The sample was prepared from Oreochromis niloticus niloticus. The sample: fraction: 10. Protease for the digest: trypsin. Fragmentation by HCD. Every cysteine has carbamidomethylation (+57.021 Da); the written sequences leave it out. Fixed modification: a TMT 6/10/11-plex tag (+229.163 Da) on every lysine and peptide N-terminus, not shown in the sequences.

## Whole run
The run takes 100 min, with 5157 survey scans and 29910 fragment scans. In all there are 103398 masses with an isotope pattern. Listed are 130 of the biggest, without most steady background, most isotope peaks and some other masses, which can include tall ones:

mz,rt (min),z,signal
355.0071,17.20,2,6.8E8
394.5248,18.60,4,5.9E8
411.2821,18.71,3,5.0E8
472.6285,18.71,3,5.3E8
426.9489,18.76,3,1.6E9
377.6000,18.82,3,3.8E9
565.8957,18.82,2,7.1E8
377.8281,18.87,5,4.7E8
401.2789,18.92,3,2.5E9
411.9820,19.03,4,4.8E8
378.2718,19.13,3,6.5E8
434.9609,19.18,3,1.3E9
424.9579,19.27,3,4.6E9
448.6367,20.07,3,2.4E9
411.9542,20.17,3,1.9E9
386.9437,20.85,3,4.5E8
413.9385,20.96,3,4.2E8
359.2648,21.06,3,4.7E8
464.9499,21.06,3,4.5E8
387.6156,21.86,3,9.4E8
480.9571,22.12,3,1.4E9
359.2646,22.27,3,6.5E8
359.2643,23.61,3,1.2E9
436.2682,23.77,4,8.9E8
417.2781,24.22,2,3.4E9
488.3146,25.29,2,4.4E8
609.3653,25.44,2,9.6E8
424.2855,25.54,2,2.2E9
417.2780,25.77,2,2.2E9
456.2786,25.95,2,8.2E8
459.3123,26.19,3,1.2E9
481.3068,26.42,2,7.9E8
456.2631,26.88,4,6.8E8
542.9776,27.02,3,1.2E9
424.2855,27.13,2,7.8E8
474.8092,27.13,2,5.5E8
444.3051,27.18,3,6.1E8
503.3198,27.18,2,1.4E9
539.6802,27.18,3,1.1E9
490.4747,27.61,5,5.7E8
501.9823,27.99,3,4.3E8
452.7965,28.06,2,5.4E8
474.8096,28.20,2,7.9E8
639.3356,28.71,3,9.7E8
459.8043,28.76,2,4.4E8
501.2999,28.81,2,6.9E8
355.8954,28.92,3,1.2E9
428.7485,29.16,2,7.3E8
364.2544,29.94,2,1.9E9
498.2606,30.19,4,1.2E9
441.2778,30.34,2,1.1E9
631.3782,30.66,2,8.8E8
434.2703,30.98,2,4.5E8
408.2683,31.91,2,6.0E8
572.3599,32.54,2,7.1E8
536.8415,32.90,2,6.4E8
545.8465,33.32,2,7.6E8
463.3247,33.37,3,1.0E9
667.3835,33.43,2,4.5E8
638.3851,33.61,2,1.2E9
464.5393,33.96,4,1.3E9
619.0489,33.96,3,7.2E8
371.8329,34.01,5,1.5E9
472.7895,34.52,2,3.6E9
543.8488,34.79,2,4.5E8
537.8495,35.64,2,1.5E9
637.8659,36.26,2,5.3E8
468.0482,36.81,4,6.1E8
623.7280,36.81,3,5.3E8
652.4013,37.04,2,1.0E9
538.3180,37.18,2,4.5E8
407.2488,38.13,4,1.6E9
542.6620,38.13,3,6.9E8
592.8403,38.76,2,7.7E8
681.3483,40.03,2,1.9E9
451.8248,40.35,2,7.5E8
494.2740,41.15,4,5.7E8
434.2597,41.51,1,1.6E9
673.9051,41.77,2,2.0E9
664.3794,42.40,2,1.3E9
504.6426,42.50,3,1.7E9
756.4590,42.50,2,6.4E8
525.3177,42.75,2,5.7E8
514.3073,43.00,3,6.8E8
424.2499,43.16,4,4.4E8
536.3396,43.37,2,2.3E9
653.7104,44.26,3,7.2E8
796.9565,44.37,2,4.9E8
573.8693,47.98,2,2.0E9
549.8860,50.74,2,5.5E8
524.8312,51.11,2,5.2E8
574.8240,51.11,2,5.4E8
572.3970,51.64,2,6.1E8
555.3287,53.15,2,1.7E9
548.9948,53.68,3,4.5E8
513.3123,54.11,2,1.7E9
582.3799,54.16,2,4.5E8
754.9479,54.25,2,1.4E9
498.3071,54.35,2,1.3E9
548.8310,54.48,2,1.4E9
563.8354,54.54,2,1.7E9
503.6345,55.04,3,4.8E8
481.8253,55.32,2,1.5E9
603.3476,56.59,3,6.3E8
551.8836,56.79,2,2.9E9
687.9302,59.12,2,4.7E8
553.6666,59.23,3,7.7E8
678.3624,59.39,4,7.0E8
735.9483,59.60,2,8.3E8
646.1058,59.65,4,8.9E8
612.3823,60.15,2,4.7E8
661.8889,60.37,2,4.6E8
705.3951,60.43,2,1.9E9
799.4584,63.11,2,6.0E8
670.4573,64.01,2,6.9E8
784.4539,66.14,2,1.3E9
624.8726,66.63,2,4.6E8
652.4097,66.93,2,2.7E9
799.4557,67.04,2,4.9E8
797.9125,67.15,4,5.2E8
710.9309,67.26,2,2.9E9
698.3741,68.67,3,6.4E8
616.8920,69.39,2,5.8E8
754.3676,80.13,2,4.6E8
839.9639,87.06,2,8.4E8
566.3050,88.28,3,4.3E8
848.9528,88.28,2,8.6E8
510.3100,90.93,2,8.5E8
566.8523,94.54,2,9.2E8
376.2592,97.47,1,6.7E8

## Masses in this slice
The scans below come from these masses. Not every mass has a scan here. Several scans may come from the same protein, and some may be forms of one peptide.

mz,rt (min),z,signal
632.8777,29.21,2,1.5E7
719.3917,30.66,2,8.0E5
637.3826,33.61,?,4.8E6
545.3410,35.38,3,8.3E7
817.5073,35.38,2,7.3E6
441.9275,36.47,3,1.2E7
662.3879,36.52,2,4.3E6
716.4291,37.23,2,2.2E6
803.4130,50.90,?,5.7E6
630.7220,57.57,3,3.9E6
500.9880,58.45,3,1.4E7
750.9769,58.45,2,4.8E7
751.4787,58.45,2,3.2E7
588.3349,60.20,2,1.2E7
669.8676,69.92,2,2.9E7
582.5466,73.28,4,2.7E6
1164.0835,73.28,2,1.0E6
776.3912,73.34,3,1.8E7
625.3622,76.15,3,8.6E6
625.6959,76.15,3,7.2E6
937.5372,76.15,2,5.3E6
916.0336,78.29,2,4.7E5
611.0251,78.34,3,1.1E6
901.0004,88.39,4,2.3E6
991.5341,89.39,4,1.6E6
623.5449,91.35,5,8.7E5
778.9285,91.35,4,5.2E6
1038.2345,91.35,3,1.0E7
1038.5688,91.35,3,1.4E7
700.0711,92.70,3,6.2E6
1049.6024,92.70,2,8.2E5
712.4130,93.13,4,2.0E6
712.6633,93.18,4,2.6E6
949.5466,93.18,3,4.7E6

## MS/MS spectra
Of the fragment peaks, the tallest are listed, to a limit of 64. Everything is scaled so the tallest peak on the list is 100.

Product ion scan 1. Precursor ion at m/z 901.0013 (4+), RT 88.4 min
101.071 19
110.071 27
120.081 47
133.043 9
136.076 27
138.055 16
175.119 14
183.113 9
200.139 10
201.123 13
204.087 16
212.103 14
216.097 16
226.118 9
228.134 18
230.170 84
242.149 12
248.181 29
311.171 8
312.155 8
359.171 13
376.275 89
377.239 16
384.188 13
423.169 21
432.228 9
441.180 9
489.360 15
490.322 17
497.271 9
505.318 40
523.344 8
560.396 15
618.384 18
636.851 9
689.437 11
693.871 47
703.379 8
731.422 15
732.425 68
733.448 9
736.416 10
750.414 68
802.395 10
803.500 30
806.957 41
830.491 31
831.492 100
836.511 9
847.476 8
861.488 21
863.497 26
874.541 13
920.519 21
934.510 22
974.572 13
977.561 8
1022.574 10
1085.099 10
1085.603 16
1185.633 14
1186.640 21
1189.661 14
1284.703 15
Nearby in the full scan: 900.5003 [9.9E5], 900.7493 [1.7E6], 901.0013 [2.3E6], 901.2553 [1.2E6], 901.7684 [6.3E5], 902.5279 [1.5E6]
Peak annotations:
- 376.275: y1
- 230.170: whole tag
- 750.414: b9++
- 693.871: b8++
- 806.957: b10++
- 505.318: y2
- 863.497: b11++
- 920.519: b12++
- 861.488: y5
- 101.071: immonium Q
- 1085.603: y7-NH3
- 1189.661: y8
- 974.572: y6
- 1085.099: b15++
- 636.851: b7++
Match: EKNQENANLILNITDLQSQLENLEK picked at isotope +2 [0.90]; EKNQENANLILNITDLQ(deam)SQLENLEK picked at isotope +1 [0.10]
From: Golgin subfamily A member 4 (si:ch211-14a17.10, A0A669CZR7)

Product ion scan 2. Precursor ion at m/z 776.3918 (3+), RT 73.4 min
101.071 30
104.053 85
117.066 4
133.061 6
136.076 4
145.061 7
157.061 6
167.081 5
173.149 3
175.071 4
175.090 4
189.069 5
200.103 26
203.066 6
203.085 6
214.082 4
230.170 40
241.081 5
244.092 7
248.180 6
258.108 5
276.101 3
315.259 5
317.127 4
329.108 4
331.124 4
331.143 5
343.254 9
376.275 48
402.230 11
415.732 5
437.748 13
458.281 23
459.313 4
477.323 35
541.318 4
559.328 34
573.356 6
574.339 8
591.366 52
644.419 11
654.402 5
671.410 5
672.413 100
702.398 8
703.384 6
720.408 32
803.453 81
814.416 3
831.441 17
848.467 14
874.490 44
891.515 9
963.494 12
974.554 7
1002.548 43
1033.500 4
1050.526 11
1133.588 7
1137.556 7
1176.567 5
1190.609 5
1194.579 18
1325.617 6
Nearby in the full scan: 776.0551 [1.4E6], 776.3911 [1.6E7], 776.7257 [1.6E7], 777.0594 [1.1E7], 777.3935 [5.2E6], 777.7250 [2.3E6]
Peak annotations:
- 672.413: b4
- 104.053: immonium M
- 803.453: b5
- 591.366: y3
- 376.275: y1
- 874.490: b6
- 1002.548: b7
- 230.170: whole tag
- 477.323: y2
- 559.328: b3
- 720.408: y4
- 101.071: immonium Q
- 200.103: internal AQ
- 458.281: b2
- 1194.579: y9
- 831.441: y5-NH3
- 848.467: y5
- 963.494: y6
- 1050.526: y7
- 644.419: a4
- 343.254: b1
- 702.398: y4-H2O
- 574.339: y3-NH3
- 974.554: a7
- 244.092: internal DQ
- 145.061: internal GS
- 1137.556: y8
- 1133.588: b8
- 203.066: internal SD
- 703.384: y4-NH3
- 573.356: y3-H2O
- 1325.617: y10
- 157.061: internal SS-H2O
- 203.085: internal MA
- 654.402: b4-H2O
- 189.069: internal MG
- 331.143: internal MAQ
- 1190.609: b9
- 415.732: y5-H2O++
- 258.108: internal QE
- 315.259: a1
- 1176.567: y9-H2O
- 175.071: internal SS
- 459.313: y2-H2O
- 117.066: internal GS-CO
- 175.090: internal MA-CO
- 541.318: b3-H2O
- 331.124: internal SDQ
- 1033.500: y7-NH3
- 317.127: internal QMG
- 276.101: internal MGS
Match: IDTLMAQMGSSDQENTK [0.99]
From: Golgin subfamily A member 4 (si:ch211-14a17.10, A0A669CZR7)

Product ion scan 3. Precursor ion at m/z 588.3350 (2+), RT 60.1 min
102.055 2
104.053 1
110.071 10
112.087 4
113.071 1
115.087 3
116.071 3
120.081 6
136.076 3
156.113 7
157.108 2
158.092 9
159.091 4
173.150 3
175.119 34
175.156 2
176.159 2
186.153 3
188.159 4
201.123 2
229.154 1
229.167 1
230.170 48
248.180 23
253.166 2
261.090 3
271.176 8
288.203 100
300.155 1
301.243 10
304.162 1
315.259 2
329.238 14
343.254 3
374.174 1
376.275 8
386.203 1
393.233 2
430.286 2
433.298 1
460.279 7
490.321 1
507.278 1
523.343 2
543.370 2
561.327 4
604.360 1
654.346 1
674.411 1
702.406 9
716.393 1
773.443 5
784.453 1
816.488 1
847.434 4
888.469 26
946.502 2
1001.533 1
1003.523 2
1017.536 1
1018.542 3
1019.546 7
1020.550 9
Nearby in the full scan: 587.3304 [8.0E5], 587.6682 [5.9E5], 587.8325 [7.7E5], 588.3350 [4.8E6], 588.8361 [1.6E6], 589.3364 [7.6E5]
Peak annotations:
- 288.203: y2
- 230.170: whole tag
- 175.119: y1
- 888.469: b6
- 329.238: b1
- 301.243: a1
- 158.092: y1-NH3
- 702.406: b4
- 271.176: y2-NH3
- 460.279: b2
- 773.443: b5
- 847.434: y7
- 112.087: immonium R-NH3
- 561.327: a3
- 261.090: internal ME
- 102.055: immonium E
- 157.108: y1-H2O
- 104.053: immonium M
- 300.155: internal IAD
- 674.411: a4
- 374.174: internal MEI
- 386.203: y3-NH3
- 716.393: y6
Match: VMEIADLR [0.99]
From: Golgin subfamily A member 4 (si:ch211-14a17.10, A0A669CZR7)

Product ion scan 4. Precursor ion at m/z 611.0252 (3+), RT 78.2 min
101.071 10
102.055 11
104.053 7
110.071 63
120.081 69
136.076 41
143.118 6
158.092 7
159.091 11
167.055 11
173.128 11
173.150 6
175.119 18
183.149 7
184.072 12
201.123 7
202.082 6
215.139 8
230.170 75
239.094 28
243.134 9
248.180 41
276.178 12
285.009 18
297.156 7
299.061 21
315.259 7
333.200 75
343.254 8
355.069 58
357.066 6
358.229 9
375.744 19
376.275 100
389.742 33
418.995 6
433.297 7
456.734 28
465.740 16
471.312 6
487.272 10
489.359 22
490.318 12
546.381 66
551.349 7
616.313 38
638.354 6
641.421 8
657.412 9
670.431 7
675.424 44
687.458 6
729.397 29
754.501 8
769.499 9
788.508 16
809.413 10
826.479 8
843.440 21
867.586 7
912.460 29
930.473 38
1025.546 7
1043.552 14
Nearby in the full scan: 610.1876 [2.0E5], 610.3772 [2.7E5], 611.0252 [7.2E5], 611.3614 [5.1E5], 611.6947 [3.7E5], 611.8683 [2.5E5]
Peak annotations:
- 376.275: y1
- 230.170: whole tag
- 546.381: y3
- 675.424: y4
- 616.313: b3
- 930.473: b6
- 729.397: b4
- 912.460: b6-H2O
- 489.359: y2
- 843.440: b5
- 788.508: y5
- 1043.552: b7
- 102.055: immonium E
- 101.071: immonium Q
- 487.272: b2
- 358.229: b1
- 657.412: y4-H2O
- 1025.546: b7-H2O
Match: QEELNSLIEGIK [0.99]
From: Golgin subfamily A member 4 (si:ch211-14a17.10, A0A669CZR7)

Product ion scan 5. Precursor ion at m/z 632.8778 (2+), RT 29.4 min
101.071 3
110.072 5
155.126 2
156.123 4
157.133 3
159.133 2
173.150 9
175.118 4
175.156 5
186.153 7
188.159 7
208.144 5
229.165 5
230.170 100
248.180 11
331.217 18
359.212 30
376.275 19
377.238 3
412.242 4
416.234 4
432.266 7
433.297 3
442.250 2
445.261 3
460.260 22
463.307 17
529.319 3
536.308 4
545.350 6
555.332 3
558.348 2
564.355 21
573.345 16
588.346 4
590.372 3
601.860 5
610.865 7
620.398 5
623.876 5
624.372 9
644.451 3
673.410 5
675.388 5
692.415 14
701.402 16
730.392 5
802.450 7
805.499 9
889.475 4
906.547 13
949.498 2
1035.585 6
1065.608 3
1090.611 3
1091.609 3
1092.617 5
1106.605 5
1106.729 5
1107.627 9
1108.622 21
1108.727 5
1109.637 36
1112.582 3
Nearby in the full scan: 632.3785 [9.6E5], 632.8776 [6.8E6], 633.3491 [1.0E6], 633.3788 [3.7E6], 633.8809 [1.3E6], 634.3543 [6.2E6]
Peak annotations:
- 230.170: whole tag
- 359.212: b1
- 460.260: b2
- 564.355: y3
- 376.275: y1
- 331.217: a1
- 463.307: y2
- 701.402: b4
- 573.345: b3
- 692.415: y4
- 906.547: y6
- 805.499: y5
- 624.372: p-NH3++
- 432.266: a2
- 802.450: b5
- 545.350: a3
- 623.876: p-H2O++
- 675.388: y4-NH3
- 673.410: a4
- 889.475: b6
- 101.071: immonium Q
- 445.261: y6-NH3++
- 555.332: b3-H2O
- 442.250: b2-H2O
Match: ETLQTSK [0.50]; ETIQTSK [0.50]
From: Golgin subfamily A member 4 (si:ch211-14a17.10, A0A669CZR7)

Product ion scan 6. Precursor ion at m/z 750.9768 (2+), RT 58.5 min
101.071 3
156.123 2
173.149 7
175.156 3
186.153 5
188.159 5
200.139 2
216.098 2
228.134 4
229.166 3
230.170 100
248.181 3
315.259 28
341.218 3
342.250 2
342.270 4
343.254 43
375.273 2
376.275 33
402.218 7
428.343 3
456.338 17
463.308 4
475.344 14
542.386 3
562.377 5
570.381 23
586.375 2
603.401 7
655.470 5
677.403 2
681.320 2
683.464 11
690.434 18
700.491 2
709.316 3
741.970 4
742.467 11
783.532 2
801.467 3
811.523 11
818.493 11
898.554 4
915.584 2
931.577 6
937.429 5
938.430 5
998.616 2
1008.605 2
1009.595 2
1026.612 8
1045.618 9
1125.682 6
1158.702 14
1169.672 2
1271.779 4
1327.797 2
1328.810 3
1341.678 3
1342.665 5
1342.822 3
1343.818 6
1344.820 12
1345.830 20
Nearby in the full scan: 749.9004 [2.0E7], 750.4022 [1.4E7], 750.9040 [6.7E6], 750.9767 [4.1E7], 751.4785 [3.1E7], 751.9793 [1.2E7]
Peak annotations:
- 230.170: whole tag
- 343.254: b1
- 376.275: y1
- 315.259: a1
- 570.381: b3
- 690.434: y4
- 456.338: b2
- 475.344: y2
- 1158.702: y8
- 742.467: p-NH3++
- 683.464: b4
- 811.523: b5
- 818.493: y5
- 1045.618: y7
- 1026.612: b7
- 603.401: y3
- 931.577: y6
- 1125.682: b8
- 655.470: a4
- 898.554: b6
- 228.134: internal LN
- 741.970: p-H2O++
- 542.386: a3
- 801.467: y5-NH3
- 101.071: immonium Q
- 428.343: a2
- 341.218: internal LNL
- 1008.605: b7-H2O
- 783.532: a5
- 216.098: internal QS
- 200.139: internal LN-CO
- 586.375: y3-NH3
- 1009.595: b7-NH3
- 998.616: a7
Match: ILNLQSQVK [0.99]
From: Golgin subfamily A member 4 (si:ch211-14a17.10, A0A669CZR7)
Probable co-eluting peptide: GDFCIDVSK [z=2] - b2 402.218, y2 463.308, y3 562.377, y4 677.403, b4 709.316, b6 937.429

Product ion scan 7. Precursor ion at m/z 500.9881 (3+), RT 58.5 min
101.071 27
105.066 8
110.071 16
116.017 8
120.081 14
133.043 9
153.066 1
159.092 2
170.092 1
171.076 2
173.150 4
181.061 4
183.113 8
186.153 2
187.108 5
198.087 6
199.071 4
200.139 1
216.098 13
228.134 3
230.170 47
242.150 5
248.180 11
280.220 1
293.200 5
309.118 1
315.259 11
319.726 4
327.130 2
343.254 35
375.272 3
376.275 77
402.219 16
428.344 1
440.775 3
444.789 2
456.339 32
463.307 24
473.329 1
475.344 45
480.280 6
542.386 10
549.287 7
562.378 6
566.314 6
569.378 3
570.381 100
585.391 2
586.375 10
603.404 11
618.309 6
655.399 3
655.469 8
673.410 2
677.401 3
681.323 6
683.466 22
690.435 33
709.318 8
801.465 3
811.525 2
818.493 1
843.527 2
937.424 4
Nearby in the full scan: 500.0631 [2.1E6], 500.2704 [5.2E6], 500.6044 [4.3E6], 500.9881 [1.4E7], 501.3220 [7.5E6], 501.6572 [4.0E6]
The same neutral mass as scan 6, in a different charge state and at about the same time. Shared peaks include that scan's b3, b4, b5, y1, y2, y3, y4 and y5.
Peak annotations:
- 570.381: b3
- 376.275: y1
- 230.170: whole tag
- 475.344: y2
- 343.254: b1
- 690.435: y4
- 456.339: b2
- 101.071: immonium Q
- 683.466: b4
- 216.098: internal QS
- 315.259: a1
- 603.404: y3
- 586.375: y3-NH3
- 542.386: a3
- 655.469: a4
- 198.087: internal QS-H2O
- 242.150: internal LQ
- 228.134: internal LN
- 801.465: y5-NH3
- 811.525: b5
- 673.410: y4-NH3
- 585.391: y3-H2O
- 428.344: a2
- 818.493: y5
- 200.139: internal LN-CO
Match: ILNLQSQVK [0.99]
From: Golgin subfamily A member 4 (si:ch211-14a17.10, A0A669CZR7)
Probable co-eluting peptide: GDFCIDVSK [z=3] - b2 402.219, y2 463.307, b3 549.287, y3 562.378, y4 677.401, b4 709.318, b6 937.424

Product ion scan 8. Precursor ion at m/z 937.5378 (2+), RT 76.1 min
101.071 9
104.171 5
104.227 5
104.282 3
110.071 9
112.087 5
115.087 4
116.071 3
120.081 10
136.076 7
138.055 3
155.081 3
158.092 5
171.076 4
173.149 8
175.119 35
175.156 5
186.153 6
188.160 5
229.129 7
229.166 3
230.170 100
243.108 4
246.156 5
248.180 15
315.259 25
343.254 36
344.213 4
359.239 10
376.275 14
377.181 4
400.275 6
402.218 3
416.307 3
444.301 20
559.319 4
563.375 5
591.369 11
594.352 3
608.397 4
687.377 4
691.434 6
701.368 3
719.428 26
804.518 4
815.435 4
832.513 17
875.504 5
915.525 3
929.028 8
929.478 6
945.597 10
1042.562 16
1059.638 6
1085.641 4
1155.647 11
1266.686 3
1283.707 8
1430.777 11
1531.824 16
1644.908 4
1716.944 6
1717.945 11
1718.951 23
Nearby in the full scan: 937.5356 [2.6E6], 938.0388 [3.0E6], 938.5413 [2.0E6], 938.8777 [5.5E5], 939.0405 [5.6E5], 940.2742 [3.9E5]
Peak annotations:
- 230.170: whole tag
- 343.254: b1
- 175.119: y1
- 719.428: b4
- 315.259: a1
- 444.301: b2
- 832.513: b5
- 1042.562: y9
- 1531.824: y13
- 1430.777: y12
- 1155.647: y10
- 591.369: b3
- 359.239: y3
- 945.597: b6
- 120.081: immonium F
- 101.071: immonium Q
- 929.028: p-NH3++
- 1283.707: y11
- 229.129: y2-NH3
- 691.434: a4
- 1059.638: b7
- 929.478: y8
- 112.087: immonium R-NH3
- 246.156: y2
- 563.375: a3
- 158.092: y1-NH3
- 687.377: y6
- 804.518: a5
- 815.435: y7
- 559.319: y5
- 377.181: internal TFQ
- 243.108: internal NQ
- 416.307: a2
- 1266.686: y11-NH3
Match: LTFQILNQQAEIAR [0.99]
From: Golgin subfamily A member 4 (si:ch211-14a17.10, A0A669CZR7)

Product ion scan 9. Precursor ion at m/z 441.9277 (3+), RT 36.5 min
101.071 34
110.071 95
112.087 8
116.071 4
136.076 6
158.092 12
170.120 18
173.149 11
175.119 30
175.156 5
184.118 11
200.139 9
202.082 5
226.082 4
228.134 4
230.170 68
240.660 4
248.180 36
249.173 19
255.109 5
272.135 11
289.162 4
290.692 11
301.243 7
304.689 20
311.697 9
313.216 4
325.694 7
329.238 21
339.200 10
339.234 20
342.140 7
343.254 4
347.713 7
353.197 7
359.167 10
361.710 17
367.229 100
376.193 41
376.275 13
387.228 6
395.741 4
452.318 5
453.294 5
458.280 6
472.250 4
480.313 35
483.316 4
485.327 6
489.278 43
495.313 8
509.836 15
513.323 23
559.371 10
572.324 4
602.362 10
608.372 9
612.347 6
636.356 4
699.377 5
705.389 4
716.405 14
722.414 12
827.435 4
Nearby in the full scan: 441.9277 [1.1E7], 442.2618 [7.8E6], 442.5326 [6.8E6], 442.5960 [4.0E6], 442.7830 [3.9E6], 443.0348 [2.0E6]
Peak annotations:
- 367.229: b1
- 110.071: immonium H
- 230.170: whole tag
- 489.278: y4
- 376.193: y3
- 480.313: b2
- 101.071: immonium Q
- 175.119: y1
- 304.689: b3++
- 339.234: a1
- 361.710: b4++
- 716.405: y6
- 722.414: b4
- 158.092: y1-NH3
- 184.118: b1++
- 272.135: y2-NH3
- 602.362: y5
- 359.167: y3-NH3
- 608.372: b3
- 200.139: internal NL-CO
- 112.087: immonium R-NH3
- 353.197: b4-NH3++
- 452.318: a2
- 202.082: internal SN
- 699.377: y6-NH3
- 228.134: internal NL
- 827.435: y7-NH3
- 289.162: y2
- 705.389: b4-NH3
- 240.660: b2++
- 472.250: y4-NH3
Match: HLQNLLSNR [0.99]
From: Golgin subfamily A member 4 (si:ch211-14a17.10, A0A669CZR7)

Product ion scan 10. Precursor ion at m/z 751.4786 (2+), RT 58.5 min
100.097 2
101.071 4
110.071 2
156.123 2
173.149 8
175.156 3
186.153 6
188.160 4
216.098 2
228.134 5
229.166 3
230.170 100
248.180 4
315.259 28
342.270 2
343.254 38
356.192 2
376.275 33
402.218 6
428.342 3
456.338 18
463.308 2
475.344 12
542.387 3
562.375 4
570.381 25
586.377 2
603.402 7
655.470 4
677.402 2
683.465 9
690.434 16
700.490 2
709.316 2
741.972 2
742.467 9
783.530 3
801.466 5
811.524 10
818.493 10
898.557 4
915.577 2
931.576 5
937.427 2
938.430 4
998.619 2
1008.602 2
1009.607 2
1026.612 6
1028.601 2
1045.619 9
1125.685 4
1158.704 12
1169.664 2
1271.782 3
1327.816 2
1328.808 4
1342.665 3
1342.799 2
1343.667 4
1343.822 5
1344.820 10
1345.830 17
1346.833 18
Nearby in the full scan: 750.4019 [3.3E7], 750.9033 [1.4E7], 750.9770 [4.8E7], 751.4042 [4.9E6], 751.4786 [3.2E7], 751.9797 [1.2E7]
Peak annotations:
- 230.170: whole tag
- 343.254: b1
- 376.275: y1
- 315.259: a1
- 570.381: b3
- 456.338: b2
- 690.434: y4
- 475.344: y2
- 1158.704: y8
- 811.524: b5
- 818.493: y5
- 742.467: p-NH3++
- 1045.619: y7
- 683.465: b4
- 603.402: y3
- 1026.612: b7
- 228.134: internal LN
- 931.576: y6
- 801.466: y5-NH3
- 1125.685: b8
- 655.470: a4
- 898.557: b6
- 101.071: immonium Q
- 542.387: a3
- 783.530: a5
- 428.342: a2
- 741.972: p-H2O++
- 1009.607: b7-H2O isotope
- 1008.602: b7-H2O
- 998.619: a7
- 356.192: internal NLQ
- 1028.601: y7-NH3
- 586.377: y3-NH3
- 216.098: internal QS
Match: ILNLQSQVK picked at isotope +1 [0.99]
From: Golgin subfamily A member 4 (si:ch211-14a17.10, A0A669CZR7)

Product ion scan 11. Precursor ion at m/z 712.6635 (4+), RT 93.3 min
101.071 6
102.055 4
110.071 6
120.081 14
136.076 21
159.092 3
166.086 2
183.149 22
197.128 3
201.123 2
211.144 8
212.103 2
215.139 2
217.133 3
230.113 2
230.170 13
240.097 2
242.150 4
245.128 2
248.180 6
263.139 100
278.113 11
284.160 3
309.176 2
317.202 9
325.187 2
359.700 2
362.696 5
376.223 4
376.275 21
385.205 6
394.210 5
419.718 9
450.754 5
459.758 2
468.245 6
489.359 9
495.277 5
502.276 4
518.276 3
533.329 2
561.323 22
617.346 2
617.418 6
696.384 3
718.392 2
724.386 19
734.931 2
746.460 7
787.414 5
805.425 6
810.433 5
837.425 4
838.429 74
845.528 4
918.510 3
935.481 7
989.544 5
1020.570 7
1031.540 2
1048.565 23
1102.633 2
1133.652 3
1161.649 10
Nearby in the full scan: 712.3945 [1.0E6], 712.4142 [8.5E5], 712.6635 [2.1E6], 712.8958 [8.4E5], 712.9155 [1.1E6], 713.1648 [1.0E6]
Peak annotations:
- 376.275: y1
- 230.170: whole tag
- 489.359: y2
- 317.202: b1
- 746.460: y4
- 101.071: immonium Q
- 805.425: b6
- 617.418: y3
- 989.544: b8
- 787.414: b6-H2O
- 845.528: y5
- 102.055: immonium E
- 918.510: b7
- 518.276: b3
- 718.392: b5
- 1102.633: b9
- 617.346: b4
Match: SNSVTSLALQISTLTQQVEQLK picked at isotope +1 [0.98]
From: Golgin subfamily A member 4 (si:ch211-14a17.10, A0A669CZR7)

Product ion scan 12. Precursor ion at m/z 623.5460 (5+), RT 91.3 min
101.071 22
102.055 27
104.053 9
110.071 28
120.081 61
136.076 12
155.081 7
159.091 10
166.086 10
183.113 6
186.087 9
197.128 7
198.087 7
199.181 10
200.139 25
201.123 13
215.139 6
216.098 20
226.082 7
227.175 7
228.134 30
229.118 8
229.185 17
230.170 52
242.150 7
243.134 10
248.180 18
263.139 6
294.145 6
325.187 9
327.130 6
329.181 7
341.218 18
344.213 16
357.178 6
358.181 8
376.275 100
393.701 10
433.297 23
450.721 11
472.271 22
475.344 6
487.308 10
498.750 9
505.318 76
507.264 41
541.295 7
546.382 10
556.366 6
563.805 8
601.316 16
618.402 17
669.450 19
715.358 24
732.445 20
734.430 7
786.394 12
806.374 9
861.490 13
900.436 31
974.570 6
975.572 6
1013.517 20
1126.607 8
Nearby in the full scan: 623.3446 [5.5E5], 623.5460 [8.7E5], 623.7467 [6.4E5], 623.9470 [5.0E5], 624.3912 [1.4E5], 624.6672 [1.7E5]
Peak annotations:
- 376.275: y1
- 505.318: y2
- 230.170: whole tag
- 900.436: b6
- 102.055: immonium E
- 715.358: b4
- 472.271: b2
- 101.071: immonium Q
- 1013.517: b7
- 732.445: y4
- 341.218: internal NLI
- 618.402: y3
- 344.213: b1
- 601.316: b3
- 861.490: y5
- 786.394: b5
- 487.308: y2-H2O
- 1126.607: b8
- 329.181: internal NIT
- 975.572: y6 isotope
- 974.570: y6
- 357.178: internal DLQ
Match: NQENANLILNITDLQSQLENLEK picked at isotope +1 [0.95]
From: Golgin subfamily A member 4 (si:ch211-14a17.10, A0A669CZR7)

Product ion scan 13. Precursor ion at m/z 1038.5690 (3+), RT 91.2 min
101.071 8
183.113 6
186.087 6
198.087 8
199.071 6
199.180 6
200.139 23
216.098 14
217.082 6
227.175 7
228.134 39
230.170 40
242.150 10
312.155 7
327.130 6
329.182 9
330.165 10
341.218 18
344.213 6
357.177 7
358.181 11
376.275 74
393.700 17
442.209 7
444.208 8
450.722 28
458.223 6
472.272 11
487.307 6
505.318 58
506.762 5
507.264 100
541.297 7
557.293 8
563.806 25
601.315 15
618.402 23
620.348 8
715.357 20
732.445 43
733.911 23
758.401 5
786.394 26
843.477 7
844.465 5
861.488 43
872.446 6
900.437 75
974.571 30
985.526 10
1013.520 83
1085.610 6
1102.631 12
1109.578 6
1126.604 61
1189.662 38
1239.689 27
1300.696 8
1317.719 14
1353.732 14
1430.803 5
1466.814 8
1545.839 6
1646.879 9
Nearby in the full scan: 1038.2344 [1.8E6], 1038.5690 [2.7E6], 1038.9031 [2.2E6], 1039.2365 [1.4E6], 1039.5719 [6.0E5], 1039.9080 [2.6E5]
Peak annotations:
- 1013.520: b7
- 900.437: b6
- 376.275: y1
- 1126.604: b8
- 505.318: y2
- 732.445: y4
- 861.488: y5
- 230.170: whole tag
- 228.134: internal NL
- 1189.662: y8
- 974.571: y6
- 1239.689: b9
- 786.394: b5
- 200.139: internal NL-CO
- 618.402: y3
- 715.357: b4
- 341.218: internal NLI
- 601.315: b3
- 216.098: internal QS
- 1353.732: b10
- 1317.719: y9
- 1102.631: y7
- 472.272: b2
- 985.526: y15-NH3++
- 242.150: internal LQ
- 330.165: internal ITD
- 329.182: internal NIT
- 1646.879: y12
- 101.071: immonium Q
- 1300.696: y9-NH3
- 1466.814: b11
- 444.208: internal NITD
- 198.087: internal QS-H2O
- 312.155: internal ITD-H2O
- 357.177: internal DLQ
- 843.477: y5-H2O
- 227.175: internal LI
- 1085.610: y7-NH3
- 1545.839: y11
- 487.307: y2-H2O
- 186.087: internal NA
- 872.446: a6
- 1109.578: b8-NH3
- 217.082: internal TD
- 199.180: internal LI-CO
- 199.071: internal TD-H2O
- 458.223: internal TDLQ
- 344.213: b1
- 758.401: a5
- 844.465: y5-NH3
- 1430.803: y10
Match: NQENANLILNITDLQSQLENLEK picked at isotope +1 [0.99]
From: Golgin subfamily A member 4 (si:ch211-14a17.10, A0A669CZR7)

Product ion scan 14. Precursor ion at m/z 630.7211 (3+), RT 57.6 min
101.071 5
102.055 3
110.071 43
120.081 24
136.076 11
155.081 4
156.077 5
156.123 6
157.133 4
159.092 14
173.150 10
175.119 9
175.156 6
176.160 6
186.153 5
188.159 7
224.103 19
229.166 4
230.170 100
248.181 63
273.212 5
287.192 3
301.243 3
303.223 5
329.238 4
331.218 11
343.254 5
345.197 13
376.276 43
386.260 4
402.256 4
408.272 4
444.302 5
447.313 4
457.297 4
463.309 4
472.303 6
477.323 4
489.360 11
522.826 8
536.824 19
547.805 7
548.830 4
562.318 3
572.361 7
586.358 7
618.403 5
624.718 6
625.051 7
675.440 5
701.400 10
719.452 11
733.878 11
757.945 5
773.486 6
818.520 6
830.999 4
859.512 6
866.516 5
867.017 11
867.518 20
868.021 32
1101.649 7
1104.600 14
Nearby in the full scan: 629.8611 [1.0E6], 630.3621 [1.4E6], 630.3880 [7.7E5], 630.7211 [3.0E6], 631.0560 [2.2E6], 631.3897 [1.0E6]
Peak annotations:
- 230.170: whole tag
- 376.276: y1
- 536.824: b5++
- 345.197: b1
- 489.360: y2
- 719.452: y4
- 701.400: b8++
- 625.051: p-NH3+++
- 586.358: b6++
- 472.303: b4++
- 818.520: y5
- 773.486: y9++
- 624.718: p-H2O+++
- 618.403: y3
- 757.945: b9++
- 101.071: immonium Q
- 408.272: b3++
- 102.055: immonium E
Match: DLKQEVTELK [0.99]
From: Golgin subfamily A member 4 (si:ch211-14a17.10, A0A669CZR7)

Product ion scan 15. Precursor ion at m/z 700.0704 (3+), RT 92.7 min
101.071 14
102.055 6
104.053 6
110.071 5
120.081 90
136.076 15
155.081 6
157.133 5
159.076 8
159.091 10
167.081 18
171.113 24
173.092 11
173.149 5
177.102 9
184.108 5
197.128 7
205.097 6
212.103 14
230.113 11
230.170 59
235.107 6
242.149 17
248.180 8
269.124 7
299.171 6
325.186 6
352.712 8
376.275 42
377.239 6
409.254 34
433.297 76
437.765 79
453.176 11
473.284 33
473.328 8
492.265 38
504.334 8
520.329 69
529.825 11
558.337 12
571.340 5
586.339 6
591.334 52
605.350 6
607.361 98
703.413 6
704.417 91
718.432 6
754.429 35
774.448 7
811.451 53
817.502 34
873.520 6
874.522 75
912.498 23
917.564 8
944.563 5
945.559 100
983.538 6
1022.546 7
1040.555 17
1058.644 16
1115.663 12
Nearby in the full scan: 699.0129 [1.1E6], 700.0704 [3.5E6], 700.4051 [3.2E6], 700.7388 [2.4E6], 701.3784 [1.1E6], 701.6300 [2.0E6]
Peak annotations:
- 945.559: b7
- 607.361: y4
- 704.417: b4
- 120.081: immonium F
- 433.297: y2
- 874.522: b6
- 520.329: y3
- 230.170: whole tag
- 811.451: y6
- 591.334: b3
- 376.275: y1
- 492.265: b2
- 754.429: y5
- 817.502: b5
- 171.113: internal LG
- 912.498: y7
- 242.149: internal LGA
- 1040.555: y9
- 1058.644: b8
- 212.103: internal GAT-H2O
- 1115.663: b9
- 173.092: internal AT
- 230.113: internal GAT
- 177.102: internal GF-CO
- 917.564: a7
- 159.076: internal TG
- 1022.546: y9-H2O
- 155.081: internal AT-H2O
- 299.171: internal GALG
- 235.107: internal FS
- 983.538: y8
- 205.097: internal GF
- 377.239: b1
Match: FDVILGALGATGFSSGK [0.99]
From: Golgin subfamily A member 4 (si:ch211-14a17.10, A0A669CZR7)

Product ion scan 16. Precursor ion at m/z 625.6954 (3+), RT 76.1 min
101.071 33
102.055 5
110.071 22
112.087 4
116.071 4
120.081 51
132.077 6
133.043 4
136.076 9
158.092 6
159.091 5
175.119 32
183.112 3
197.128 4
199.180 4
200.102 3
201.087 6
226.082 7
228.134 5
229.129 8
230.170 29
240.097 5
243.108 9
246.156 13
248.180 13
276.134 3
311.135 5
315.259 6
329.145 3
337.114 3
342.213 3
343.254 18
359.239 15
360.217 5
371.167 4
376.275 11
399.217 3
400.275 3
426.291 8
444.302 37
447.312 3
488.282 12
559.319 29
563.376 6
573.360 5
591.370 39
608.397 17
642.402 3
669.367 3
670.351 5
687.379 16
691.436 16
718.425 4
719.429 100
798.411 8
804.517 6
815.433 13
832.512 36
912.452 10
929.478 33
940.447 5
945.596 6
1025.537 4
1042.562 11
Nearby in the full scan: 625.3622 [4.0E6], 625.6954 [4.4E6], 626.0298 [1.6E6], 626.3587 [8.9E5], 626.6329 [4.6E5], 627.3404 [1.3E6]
Peak annotations:
- 719.429: b4
- 120.081: immonium F
- 591.370: b3
- 444.302: b2
- 832.512: b5
- 101.071: immonium Q
- 929.478: y8
- 175.119: y1
- 230.170: whole tag
- 559.319: y5
- 343.254: b1
- 687.379: y6
- 691.436: a4
- 359.239: y3
- 815.433: y7
- 246.156: y2
- 488.282: y4
- 1042.562: y9
- 912.452: y8-NH3
- 243.108: internal NQ
- 229.129: y2-NH3
- 426.291: b2-H2O
- 798.411: y7-NH3
- 804.517: a5
- 563.376: a3
- 158.092: y1-NH3
- 201.087: internal AE
- 315.259: a1
- 945.596: b6
- 228.134: internal LN
- 311.135: internal QAE-H2O
- 102.055: immonium E
- 573.360: b3-H2O
- 670.351: y6-NH3
- 1025.537: y9-NH3
- 112.087: immonium R-NH3
- 371.167: internal NQQ
- 329.145: internal QAE
- 276.134: internal FQ
- 399.217: y7-H2O++
- 669.367: y6-H2O
- 342.213: y3-NH3
- 200.102: internal QA
Match: LTFQILNQQAEIAR picked at isotope +1 [0.99]
From: Golgin subfamily A member 4 (si:ch211-14a17.10, A0A669CZR7)

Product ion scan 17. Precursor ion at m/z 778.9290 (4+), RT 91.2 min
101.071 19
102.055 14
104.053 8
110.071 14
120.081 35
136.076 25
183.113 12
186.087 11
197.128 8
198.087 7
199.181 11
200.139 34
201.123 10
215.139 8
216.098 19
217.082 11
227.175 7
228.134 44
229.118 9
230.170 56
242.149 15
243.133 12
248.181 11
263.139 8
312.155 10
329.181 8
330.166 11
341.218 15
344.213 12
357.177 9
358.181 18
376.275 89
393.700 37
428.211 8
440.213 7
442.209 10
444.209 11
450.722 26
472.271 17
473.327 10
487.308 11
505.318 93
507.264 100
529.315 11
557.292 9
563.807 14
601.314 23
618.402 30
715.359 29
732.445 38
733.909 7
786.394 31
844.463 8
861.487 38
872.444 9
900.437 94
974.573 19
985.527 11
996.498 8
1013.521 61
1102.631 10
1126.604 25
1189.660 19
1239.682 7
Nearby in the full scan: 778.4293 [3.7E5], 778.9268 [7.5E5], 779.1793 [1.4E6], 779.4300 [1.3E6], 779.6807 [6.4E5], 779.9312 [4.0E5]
Peak annotations:
- 900.437: b6
- 505.318: y2
- 376.275: y1
- 1013.521: b7
- 230.170: whole tag
- 228.134: internal NL
- 732.445: y4
- 861.487: y5
- 200.139: internal NL-CO
- 786.394: b5
- 618.402: y3
- 715.359: b4
- 1126.604: b8
- 601.314: b3
- 1189.660: y8
- 101.071: immonium Q
- 974.573: y6
- 216.098: internal QS
- 472.271: b2
- 242.149: internal LQ
- 341.218: internal NLI
- 102.055: immonium E
- 344.213: b1
- 243.133: internal LE
- 487.308: y2-H2O
- 217.082: internal TD
- 330.166: internal ITD
- 186.087: internal NA
- 444.209: internal NITD
- 985.527: y15-NH3++
- 199.181: internal LI-CO
- 201.123: internal DL-CO
- 312.155: internal ITD-H2O
- 1102.631: y7
- 357.177: internal DLQ
- 872.444: a6
- 229.118: internal DL
- 329.181: internal NIT
- 215.139: internal IT
- 996.498: b7-NH3
- 844.463: y5-NH3
- 197.128: internal IT-H2O
- 227.175: internal LI
- 1239.682: b9
- 198.087: internal QS-H2O
Match: NQENANLILNITDLQSQLENLEK [0.99]
From: Golgin subfamily A member 4 (si:ch211-14a17.10, A0A669CZR7)

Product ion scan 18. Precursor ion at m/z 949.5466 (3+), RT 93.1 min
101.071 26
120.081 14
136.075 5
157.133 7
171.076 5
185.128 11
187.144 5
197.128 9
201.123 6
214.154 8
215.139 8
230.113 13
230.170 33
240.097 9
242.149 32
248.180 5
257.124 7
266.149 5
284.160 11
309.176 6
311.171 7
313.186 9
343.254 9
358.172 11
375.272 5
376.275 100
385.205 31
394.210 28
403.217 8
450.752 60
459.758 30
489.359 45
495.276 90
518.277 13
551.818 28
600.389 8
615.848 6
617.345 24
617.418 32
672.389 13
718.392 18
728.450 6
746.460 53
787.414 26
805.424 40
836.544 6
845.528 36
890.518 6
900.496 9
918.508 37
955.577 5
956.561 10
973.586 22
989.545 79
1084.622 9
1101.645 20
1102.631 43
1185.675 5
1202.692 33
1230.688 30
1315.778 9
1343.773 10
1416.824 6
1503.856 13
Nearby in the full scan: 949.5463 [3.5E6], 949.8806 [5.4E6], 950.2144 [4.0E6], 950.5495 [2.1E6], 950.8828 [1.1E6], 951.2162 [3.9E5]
Peak annotations:
- 376.275: y1
- 989.545: b8
- 746.460: y4
- 489.359: y2
- 1102.631: b9
- 805.424: b6
- 918.508: b7
- 845.528: y5
- 230.170: whole tag
- 1202.692: y8
- 242.149: internal LQ
- 617.418: y3
- 1230.688: b10
- 101.071: immonium Q
- 787.414: b6-H2O
- 617.345: b4
- 973.586: y6
- 1101.645: y7
- 718.392: b5
- 518.277: b3
- 1503.856: y11
- 230.113: internal TQ
- 358.172: internal TQQ
- 185.128: internal LA
- 1343.773: b11
- 956.561: y6-NH3
- 313.186: internal ALQ
- 900.496: b7-H2O
- 197.128: internal TL-H2O
- 1084.622: b9-H2O
- 1315.778: y9
- 600.389: y3-NH3
- 215.139: internal TL
- 214.154: internal LQ-CO
- 403.217: internal STLT
- 157.133: internal LA-CO
- 257.124: internal QQ
- 201.123: internal VT
- 728.450: y4-H2O
- 890.518: a7
- 1416.824: y10
- 187.144: internal TL-CO
- 955.577: y6-H2O
- 1185.675: y8-NH3
Match: SNSVTSLALQISTLTQQVEQLK [0.99]
From: Golgin subfamily A member 4 (si:ch211-14a17.10, A0A669CZR7)

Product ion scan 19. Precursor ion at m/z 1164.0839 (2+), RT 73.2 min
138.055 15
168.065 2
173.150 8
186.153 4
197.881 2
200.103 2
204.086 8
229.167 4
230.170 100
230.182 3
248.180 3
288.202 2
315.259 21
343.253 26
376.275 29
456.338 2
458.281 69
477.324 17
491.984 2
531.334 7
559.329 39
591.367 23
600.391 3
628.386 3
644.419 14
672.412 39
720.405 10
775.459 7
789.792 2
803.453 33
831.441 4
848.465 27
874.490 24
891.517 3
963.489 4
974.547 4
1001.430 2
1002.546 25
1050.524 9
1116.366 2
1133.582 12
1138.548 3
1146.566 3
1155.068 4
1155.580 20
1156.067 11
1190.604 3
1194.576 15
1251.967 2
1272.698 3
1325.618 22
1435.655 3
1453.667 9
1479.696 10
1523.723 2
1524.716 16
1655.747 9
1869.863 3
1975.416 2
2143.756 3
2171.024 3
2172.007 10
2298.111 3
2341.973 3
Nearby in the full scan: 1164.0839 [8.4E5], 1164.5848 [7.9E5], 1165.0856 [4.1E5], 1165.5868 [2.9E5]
The same neutral mass as scan 2, at another charge and at about the same time. The peaks in common include scan 2's y2, y3, y4, y5, y6, y7, y9 and y10.
Peak annotations:
- 230.170: whole tag
- 458.281: b2
- 559.329: b3
- 672.412: b4
- 803.453: b5
- 376.275: y1
- 848.465: y5
- 343.253: b1
- 1002.546: b7
- 874.490: b6
- 591.367: y3
- 1325.618: y10
- 315.259: a1
- 1155.580: p-NH3++
- 477.324: y2
- 1524.716: y12
- 1194.576: y9
- 644.419: a4
- 1133.582: b8
- 1479.696: b12
- 720.405: y4
- 1655.747: y13
- 1050.524: y7
- 1453.667: y11
- 531.334: a3
- 775.459: a5
- 974.547: a7
- 1155.068: p-H2O++
- 831.441: y5-NH3
- 963.489: y6
- 1869.863: y15
- 1435.655: y11-H2O
- 1190.604: b9
- 200.103: internal AQ
Match: IDTLMAQMGSSDQENTK [0.99]
From: Golgin subfamily A member 4 (si:ch211-14a17.10, A0A669CZR7)

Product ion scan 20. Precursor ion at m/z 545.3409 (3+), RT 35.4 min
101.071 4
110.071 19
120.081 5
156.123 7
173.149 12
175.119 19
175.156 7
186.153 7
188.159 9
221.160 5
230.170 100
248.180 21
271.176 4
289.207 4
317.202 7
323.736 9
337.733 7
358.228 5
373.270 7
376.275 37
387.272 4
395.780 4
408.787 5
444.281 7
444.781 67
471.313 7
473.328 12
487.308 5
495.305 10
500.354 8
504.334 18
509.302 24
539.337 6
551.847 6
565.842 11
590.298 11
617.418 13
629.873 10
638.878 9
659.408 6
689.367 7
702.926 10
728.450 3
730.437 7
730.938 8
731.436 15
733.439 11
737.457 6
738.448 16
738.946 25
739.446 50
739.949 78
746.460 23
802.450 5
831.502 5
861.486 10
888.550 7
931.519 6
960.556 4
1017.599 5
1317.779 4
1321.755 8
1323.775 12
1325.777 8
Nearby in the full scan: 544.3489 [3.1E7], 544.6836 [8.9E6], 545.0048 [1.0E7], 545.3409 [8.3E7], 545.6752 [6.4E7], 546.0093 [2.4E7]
Peak annotations:
- 230.170: whole tag
- 444.781: b4++
- 376.275: y1
- 509.302: b5++
- 746.460: y4
- 504.334: y2
- 617.418: y3
- 565.842: b6++
- 861.486: y5
- 629.873: b7++
- 317.202: b1
- 888.550: b4
- 337.733: b2++
- 539.337: p-H2O+++
- 659.408: y7++
- 1017.599: b5
- 487.308: y2-NH3
- 289.207: a1
- 960.556: y6
- 101.071: immonium Q
- 728.450: y4-H2O
Match: SKVDELQK [0.99]
From: Golgin subfamily A member 4 (si:ch211-14a17.10, A0A669CZR7)

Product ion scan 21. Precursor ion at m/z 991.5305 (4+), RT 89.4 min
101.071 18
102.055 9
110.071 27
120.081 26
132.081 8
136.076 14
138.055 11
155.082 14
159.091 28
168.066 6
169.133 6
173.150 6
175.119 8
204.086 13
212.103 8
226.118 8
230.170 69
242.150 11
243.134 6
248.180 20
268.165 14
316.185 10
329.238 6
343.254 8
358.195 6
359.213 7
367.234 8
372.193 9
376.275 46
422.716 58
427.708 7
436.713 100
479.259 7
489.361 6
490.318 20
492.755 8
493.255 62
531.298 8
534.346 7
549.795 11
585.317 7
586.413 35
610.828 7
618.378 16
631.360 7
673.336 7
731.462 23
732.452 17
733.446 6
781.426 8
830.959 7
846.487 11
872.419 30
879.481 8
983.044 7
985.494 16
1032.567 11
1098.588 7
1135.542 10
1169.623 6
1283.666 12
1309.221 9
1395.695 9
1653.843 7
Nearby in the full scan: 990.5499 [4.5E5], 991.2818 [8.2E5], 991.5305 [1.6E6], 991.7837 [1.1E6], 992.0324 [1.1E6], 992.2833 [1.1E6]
Peak annotations:
- 230.170: whole tag
- 376.275: y1
- 872.419: b6-CH4SO
- 159.091: immonium W
- 110.071: immonium H
- 731.462: y4
- 490.318: y2
- 101.071: immonium Q
- 618.378: y3
- 1283.666: b10-CH4SO
- 1032.567: y6
- 846.487: y5
- 102.055: immonium E
- 531.298: b3
- 1098.588: b8-CH4SO
- 1653.843: y11
- 1169.623: b9-CH4SO
Match: TAEM(ox)EELIANPGLVLQIIEHQNEIWDLQNK [0.90]
From: Golgin subfamily A member 4 (si:ch211-14a17.10, A0A669CZR7)
Probable co-eluting peptide: EAENLFSDFIPLK [z=2] - y2 489.361, y3 586.413, b4 673.336, b8 1135.542, b10 1395.695

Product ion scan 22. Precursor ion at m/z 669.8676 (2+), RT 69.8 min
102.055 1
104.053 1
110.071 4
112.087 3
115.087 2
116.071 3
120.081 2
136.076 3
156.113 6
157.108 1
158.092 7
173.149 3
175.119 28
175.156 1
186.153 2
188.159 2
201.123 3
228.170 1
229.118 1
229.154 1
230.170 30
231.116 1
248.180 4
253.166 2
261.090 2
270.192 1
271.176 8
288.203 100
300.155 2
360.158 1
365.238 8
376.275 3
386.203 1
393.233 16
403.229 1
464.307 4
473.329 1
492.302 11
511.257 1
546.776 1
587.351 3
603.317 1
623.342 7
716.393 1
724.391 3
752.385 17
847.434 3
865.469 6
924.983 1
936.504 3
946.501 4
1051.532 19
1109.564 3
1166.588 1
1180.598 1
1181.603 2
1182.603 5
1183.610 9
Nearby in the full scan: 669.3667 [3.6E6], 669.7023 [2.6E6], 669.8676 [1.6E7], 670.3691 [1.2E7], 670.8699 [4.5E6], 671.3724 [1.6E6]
Compared with scan 3, the neutral mass is about 163.07 Da heavier. The peaks in common include that scan's y1, y2, y6 and y7. Shifted by that mass: that scan's b1 to 492.302 (b2 here), b2 to 623.342 (b3 here), b4 to 865.469 (b5 here), b5 to 936.504 (b6 here), b6 to 1051.532 (b7 here).
Peak annotations:
- 288.203: y2
- 230.170: whole tag
- 175.119: y1
- 1051.532: b7
- 752.385: b4
- 393.233: b1
- 492.302: b2
- 271.176: y2-NH3
- 365.238: a1
- 623.342: b3
- 158.092: y1-NH3
- 865.469: b5
- 946.501: y8
- 464.307: a2
- 136.076: immonium Y
- 112.087: immonium R-NH3
- 936.504: b6
- 724.391: a4
- 587.351: y5
- 847.434: y7
- 201.123: internal DL-CO
- 261.090: internal ME
- 300.155: internal IAD
- 360.158: internal VME
- 102.055: immonium E
- 386.203: y3-NH3
- 104.053: immonium M
- 270.192: y2-H2O
- 231.116: internal VM
- 157.108: y1-H2O
- 403.229: y3
- 229.118: internal DL
- 716.393: y6
Match: YVMEIADLR [0.99]
From: Golgin subfamily A member 4 (si:ch211-14a17.10, A0A669CZR7)

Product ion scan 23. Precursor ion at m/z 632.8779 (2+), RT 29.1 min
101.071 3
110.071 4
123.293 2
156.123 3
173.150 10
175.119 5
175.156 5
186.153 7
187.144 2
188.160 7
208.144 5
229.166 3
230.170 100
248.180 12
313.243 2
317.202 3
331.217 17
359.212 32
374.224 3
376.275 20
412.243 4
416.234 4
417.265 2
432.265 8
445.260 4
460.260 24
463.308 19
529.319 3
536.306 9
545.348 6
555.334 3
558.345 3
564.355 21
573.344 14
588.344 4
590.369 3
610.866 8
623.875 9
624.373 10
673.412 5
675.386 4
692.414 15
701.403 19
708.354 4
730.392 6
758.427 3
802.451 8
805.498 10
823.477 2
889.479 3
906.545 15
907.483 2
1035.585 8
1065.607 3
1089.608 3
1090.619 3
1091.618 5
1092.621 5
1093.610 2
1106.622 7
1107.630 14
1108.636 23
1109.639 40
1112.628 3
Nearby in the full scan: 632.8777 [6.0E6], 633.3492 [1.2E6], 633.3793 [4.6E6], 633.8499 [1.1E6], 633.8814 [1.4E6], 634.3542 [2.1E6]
Peak annotations:
- 230.170: whole tag
- 359.212: b1
- 460.260: b2
- 564.355: y3
- 376.275: y1
- 701.403: b4
- 463.308: y2
- 331.217: a1
- 692.414: y4
- 906.545: y6
- 573.344: b3
- 805.498: y5
- 624.373: p-H2O++ isotope
- 623.875: p-H2O++
- 802.451: b5
- 432.265: a2
- 545.348: a3
- 673.412: a4
- 445.260: y6-NH3++
- 675.386: y4-NH3
- 889.479: b6
- 555.334: b3-H2O
- 101.071: immonium Q
Match: ETLQTSK [0.50]; ETIQTSK [0.50]
From: Golgin subfamily A member 4 (si:ch211-14a17.10, A0A669CZR7)

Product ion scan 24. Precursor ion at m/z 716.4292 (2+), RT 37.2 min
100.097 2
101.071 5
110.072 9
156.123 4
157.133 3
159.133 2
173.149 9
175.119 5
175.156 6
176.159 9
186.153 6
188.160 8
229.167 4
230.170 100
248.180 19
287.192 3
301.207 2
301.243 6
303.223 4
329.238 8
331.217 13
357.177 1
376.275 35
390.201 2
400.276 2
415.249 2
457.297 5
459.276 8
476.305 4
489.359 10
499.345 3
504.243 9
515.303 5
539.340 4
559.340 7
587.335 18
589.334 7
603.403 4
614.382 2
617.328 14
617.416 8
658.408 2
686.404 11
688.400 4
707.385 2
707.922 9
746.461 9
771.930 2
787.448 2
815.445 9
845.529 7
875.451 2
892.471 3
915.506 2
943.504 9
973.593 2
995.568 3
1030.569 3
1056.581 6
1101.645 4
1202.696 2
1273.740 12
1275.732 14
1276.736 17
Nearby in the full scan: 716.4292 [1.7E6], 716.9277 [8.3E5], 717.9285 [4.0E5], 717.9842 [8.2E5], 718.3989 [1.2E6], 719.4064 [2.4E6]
Compared with scan 18, the neutral mass is about 1414.77 Da lighter. Shared peaks include scan 18's y1, y2, y3, y4, y5, y6 and y7.
Peak annotations:
- 230.170: whole tag
- 376.275: y1
- 587.335: b3
- 331.217: b1
- 686.404: b4
- 489.359: y2
- 943.504: b6
- 746.461: y4
- 815.445: b5
- 707.922: p-NH3++
- 459.276: b2
- 617.416: y3
- 845.529: y5
- 559.340: a3
- 1056.581: b7
- 101.071: immonium Q
- 303.223: a1
- 1101.645: y7
- 973.593: y6
- 787.448: a5
- 658.408: a4
- 915.506: a6
- 357.177: internal QVE
Match: TQQVEQLK [0.99]
From: Golgin subfamily A member 4 (si:ch211-14a17.10, A0A669CZR7)

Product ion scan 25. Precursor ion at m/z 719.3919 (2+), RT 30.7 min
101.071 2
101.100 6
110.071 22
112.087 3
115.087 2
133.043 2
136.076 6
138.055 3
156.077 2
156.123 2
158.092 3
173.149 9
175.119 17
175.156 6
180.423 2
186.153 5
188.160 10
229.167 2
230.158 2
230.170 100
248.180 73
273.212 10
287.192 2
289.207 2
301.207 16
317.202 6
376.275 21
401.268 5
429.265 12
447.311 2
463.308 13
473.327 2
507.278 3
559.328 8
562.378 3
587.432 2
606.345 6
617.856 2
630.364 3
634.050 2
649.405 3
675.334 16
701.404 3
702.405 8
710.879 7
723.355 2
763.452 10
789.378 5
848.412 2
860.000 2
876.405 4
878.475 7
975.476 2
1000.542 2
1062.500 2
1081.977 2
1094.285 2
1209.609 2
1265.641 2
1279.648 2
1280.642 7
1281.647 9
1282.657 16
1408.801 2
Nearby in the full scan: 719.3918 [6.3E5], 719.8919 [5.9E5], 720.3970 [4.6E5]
Peak annotations:
- 230.170: whole tag
- 376.275: y1
- 301.207: b1
- 675.334: b4
- 463.308: y2
- 429.265: b2
- 763.452: y5
- 273.212: a1
- 878.475: y6
- 710.879: p-NH3++
- 789.378: b5
- 401.268: a2
- 876.405: b6
- 562.378: y3
- 649.405: y4
- 975.476: b7
- 101.071: immonium Q
- 1062.500: b8
- 848.412: a6
Match: AQMDNSVSK [0.99]
From: Golgin subfamily A member 4 (si:ch211-14a17.10, A0A669CZR7)

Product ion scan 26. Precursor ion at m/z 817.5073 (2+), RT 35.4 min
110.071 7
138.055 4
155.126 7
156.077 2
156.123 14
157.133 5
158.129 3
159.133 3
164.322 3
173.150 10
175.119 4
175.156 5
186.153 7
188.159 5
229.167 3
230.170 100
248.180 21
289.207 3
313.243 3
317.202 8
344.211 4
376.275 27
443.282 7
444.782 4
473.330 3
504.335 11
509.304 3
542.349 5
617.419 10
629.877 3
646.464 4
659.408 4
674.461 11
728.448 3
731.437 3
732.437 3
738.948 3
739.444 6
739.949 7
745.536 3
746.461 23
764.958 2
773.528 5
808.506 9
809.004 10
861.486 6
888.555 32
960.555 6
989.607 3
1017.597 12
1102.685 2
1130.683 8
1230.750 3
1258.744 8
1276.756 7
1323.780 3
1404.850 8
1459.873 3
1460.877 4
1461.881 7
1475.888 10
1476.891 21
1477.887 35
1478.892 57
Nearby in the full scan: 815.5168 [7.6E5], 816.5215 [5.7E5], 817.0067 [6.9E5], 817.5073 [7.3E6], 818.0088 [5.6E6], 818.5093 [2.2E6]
Same neutral mass as scan 20, in a different charge state and at about the same time. Recurring here: that scan's b7++, y1, y2, y3, y4, y5, y6 and y7++.
Peak annotations:
- 230.170: whole tag
- 888.555: b4
- 376.275: y1
- 746.461: y4
- 1017.597: b5
- 674.461: b2
- 504.335: y2
- 809.004: p-H2O++ isotope
- 617.419: y3
- 808.506: p-H2O++
- 1258.744: b7
- 1130.683: b6
- 317.202: b1
- 960.555: y6
- 861.486: y5
- 773.528: b3
- 646.464: a2
- 444.782: b4++
- 659.408: y7++
- 989.607: a5
- 745.536: a3
- 629.877: b7++
- 289.207: a1
- 1230.750: a7
- 509.304: b5++
- 728.448: y4-H2O
- 1102.685: a6
Match: SKVDELQK [0.99]
From: Golgin subfamily A member 4 (si:ch211-14a17.10, A0A669CZR7)

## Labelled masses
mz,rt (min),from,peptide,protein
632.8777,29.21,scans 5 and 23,ETLQTSK (I or L uncertain),si:ch211-14a17.10
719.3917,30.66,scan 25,AQMDNSVSK,si:ch211-14a17.10
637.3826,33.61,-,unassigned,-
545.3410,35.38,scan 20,SKVDELQK,si:ch211-14a17.10
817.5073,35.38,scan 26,SKVDELQK,si:ch211-14a17.10
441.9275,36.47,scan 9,HLQNLLSNR,si:ch211-14a17.10
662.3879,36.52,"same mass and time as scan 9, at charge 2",HLQNLLSNR,si:ch211-14a17.10
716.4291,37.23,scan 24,TQQVEQLK,si:ch211-14a17.10
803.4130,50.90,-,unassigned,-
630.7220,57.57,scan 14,DLKQEVTELK,si:ch211-14a17.10
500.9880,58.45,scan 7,ILNLQSQVK,si:ch211-14a17.10
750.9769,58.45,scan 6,ILNLQSQVK,si:ch211-14a17.10
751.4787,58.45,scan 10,ILNLQSQVK picked at isotope +1,si:ch211-14a17.10
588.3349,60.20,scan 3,VMEIADLR,si:ch211-14a17.10
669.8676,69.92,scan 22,YVMEIADLR,si:ch211-14a17.10
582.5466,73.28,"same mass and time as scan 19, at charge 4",IDTLMAQMGSSDQENTK,si:ch211-14a17.10
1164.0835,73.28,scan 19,IDTLMAQMGSSDQENTK,si:ch211-14a17.10
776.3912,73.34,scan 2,IDTLMAQMGSSDQENTK,si:ch211-14a17.10
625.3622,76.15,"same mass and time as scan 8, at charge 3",LTFQILNQQAEIAR,si:ch211-14a17.10
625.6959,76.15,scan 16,LTFQILNQQAEIAR picked at isotope +1,si:ch211-14a17.10
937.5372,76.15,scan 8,LTFQILNQQAEIAR,si:ch211-14a17.10
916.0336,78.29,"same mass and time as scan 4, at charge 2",QEELNSLIEGIK,si:ch211-14a17.10
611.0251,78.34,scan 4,QEELNSLIEGIK,si:ch211-14a17.10
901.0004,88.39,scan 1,EKNQENANLILNITDLQSQLENLEK picked at isotope +2,si:ch211-14a17.10
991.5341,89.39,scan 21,TAEM(ox)EELIANPGLVLQIIEHQNEIWDLQNK,si:ch211-14a17.10
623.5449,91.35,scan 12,NQENANLILNITDLQSQLENLEK picked at isotope +1,si:ch211-14a17.10
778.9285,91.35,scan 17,NQENANLILNITDLQSQLENLEK,si:ch211-14a17.10
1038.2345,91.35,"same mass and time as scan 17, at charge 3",NQENANLILNITDLQSQLENLEK,si:ch211-14a17.10
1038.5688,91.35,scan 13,NQENANLILNITDLQSQLENLEK picked at isotope +1,si:ch211-14a17.10
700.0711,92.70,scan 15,FDVILGALGATGFSSGK,si:ch211-14a17.10
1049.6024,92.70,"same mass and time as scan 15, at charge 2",FDVILGALGATGFSSGK,si:ch211-14a17.10
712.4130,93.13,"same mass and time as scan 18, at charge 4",SNSVTSLALQISTLTQQVEQLK,si:ch211-14a17.10
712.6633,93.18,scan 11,SNSVTSLALQISTLTQQVEQLK picked at isotope +1,si:ch211-14a17.10
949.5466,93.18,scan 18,SNSVTSLALQISTLTQQVEQLK,si:ch211-14a17.10

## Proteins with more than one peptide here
- Scans 1, 2, 3, 4, 5, 6, 7, 8, 9, 10, 11, 12, 13, 14, 15, 16, 17, 18, 19, 20, 21, 22, 23, 24, 25 and 26: 17 peptides of Golgin subfamily A member 4 (si:ch211-14a17.10, A0A669CZR7). These scans cover residues 820-836, 841-865, 889-913, 985-1023, 1099-1112, 1205-1213, 1339-1368, 1644-1655, 1830-1839 and 1954-1970 of its 2100 residues.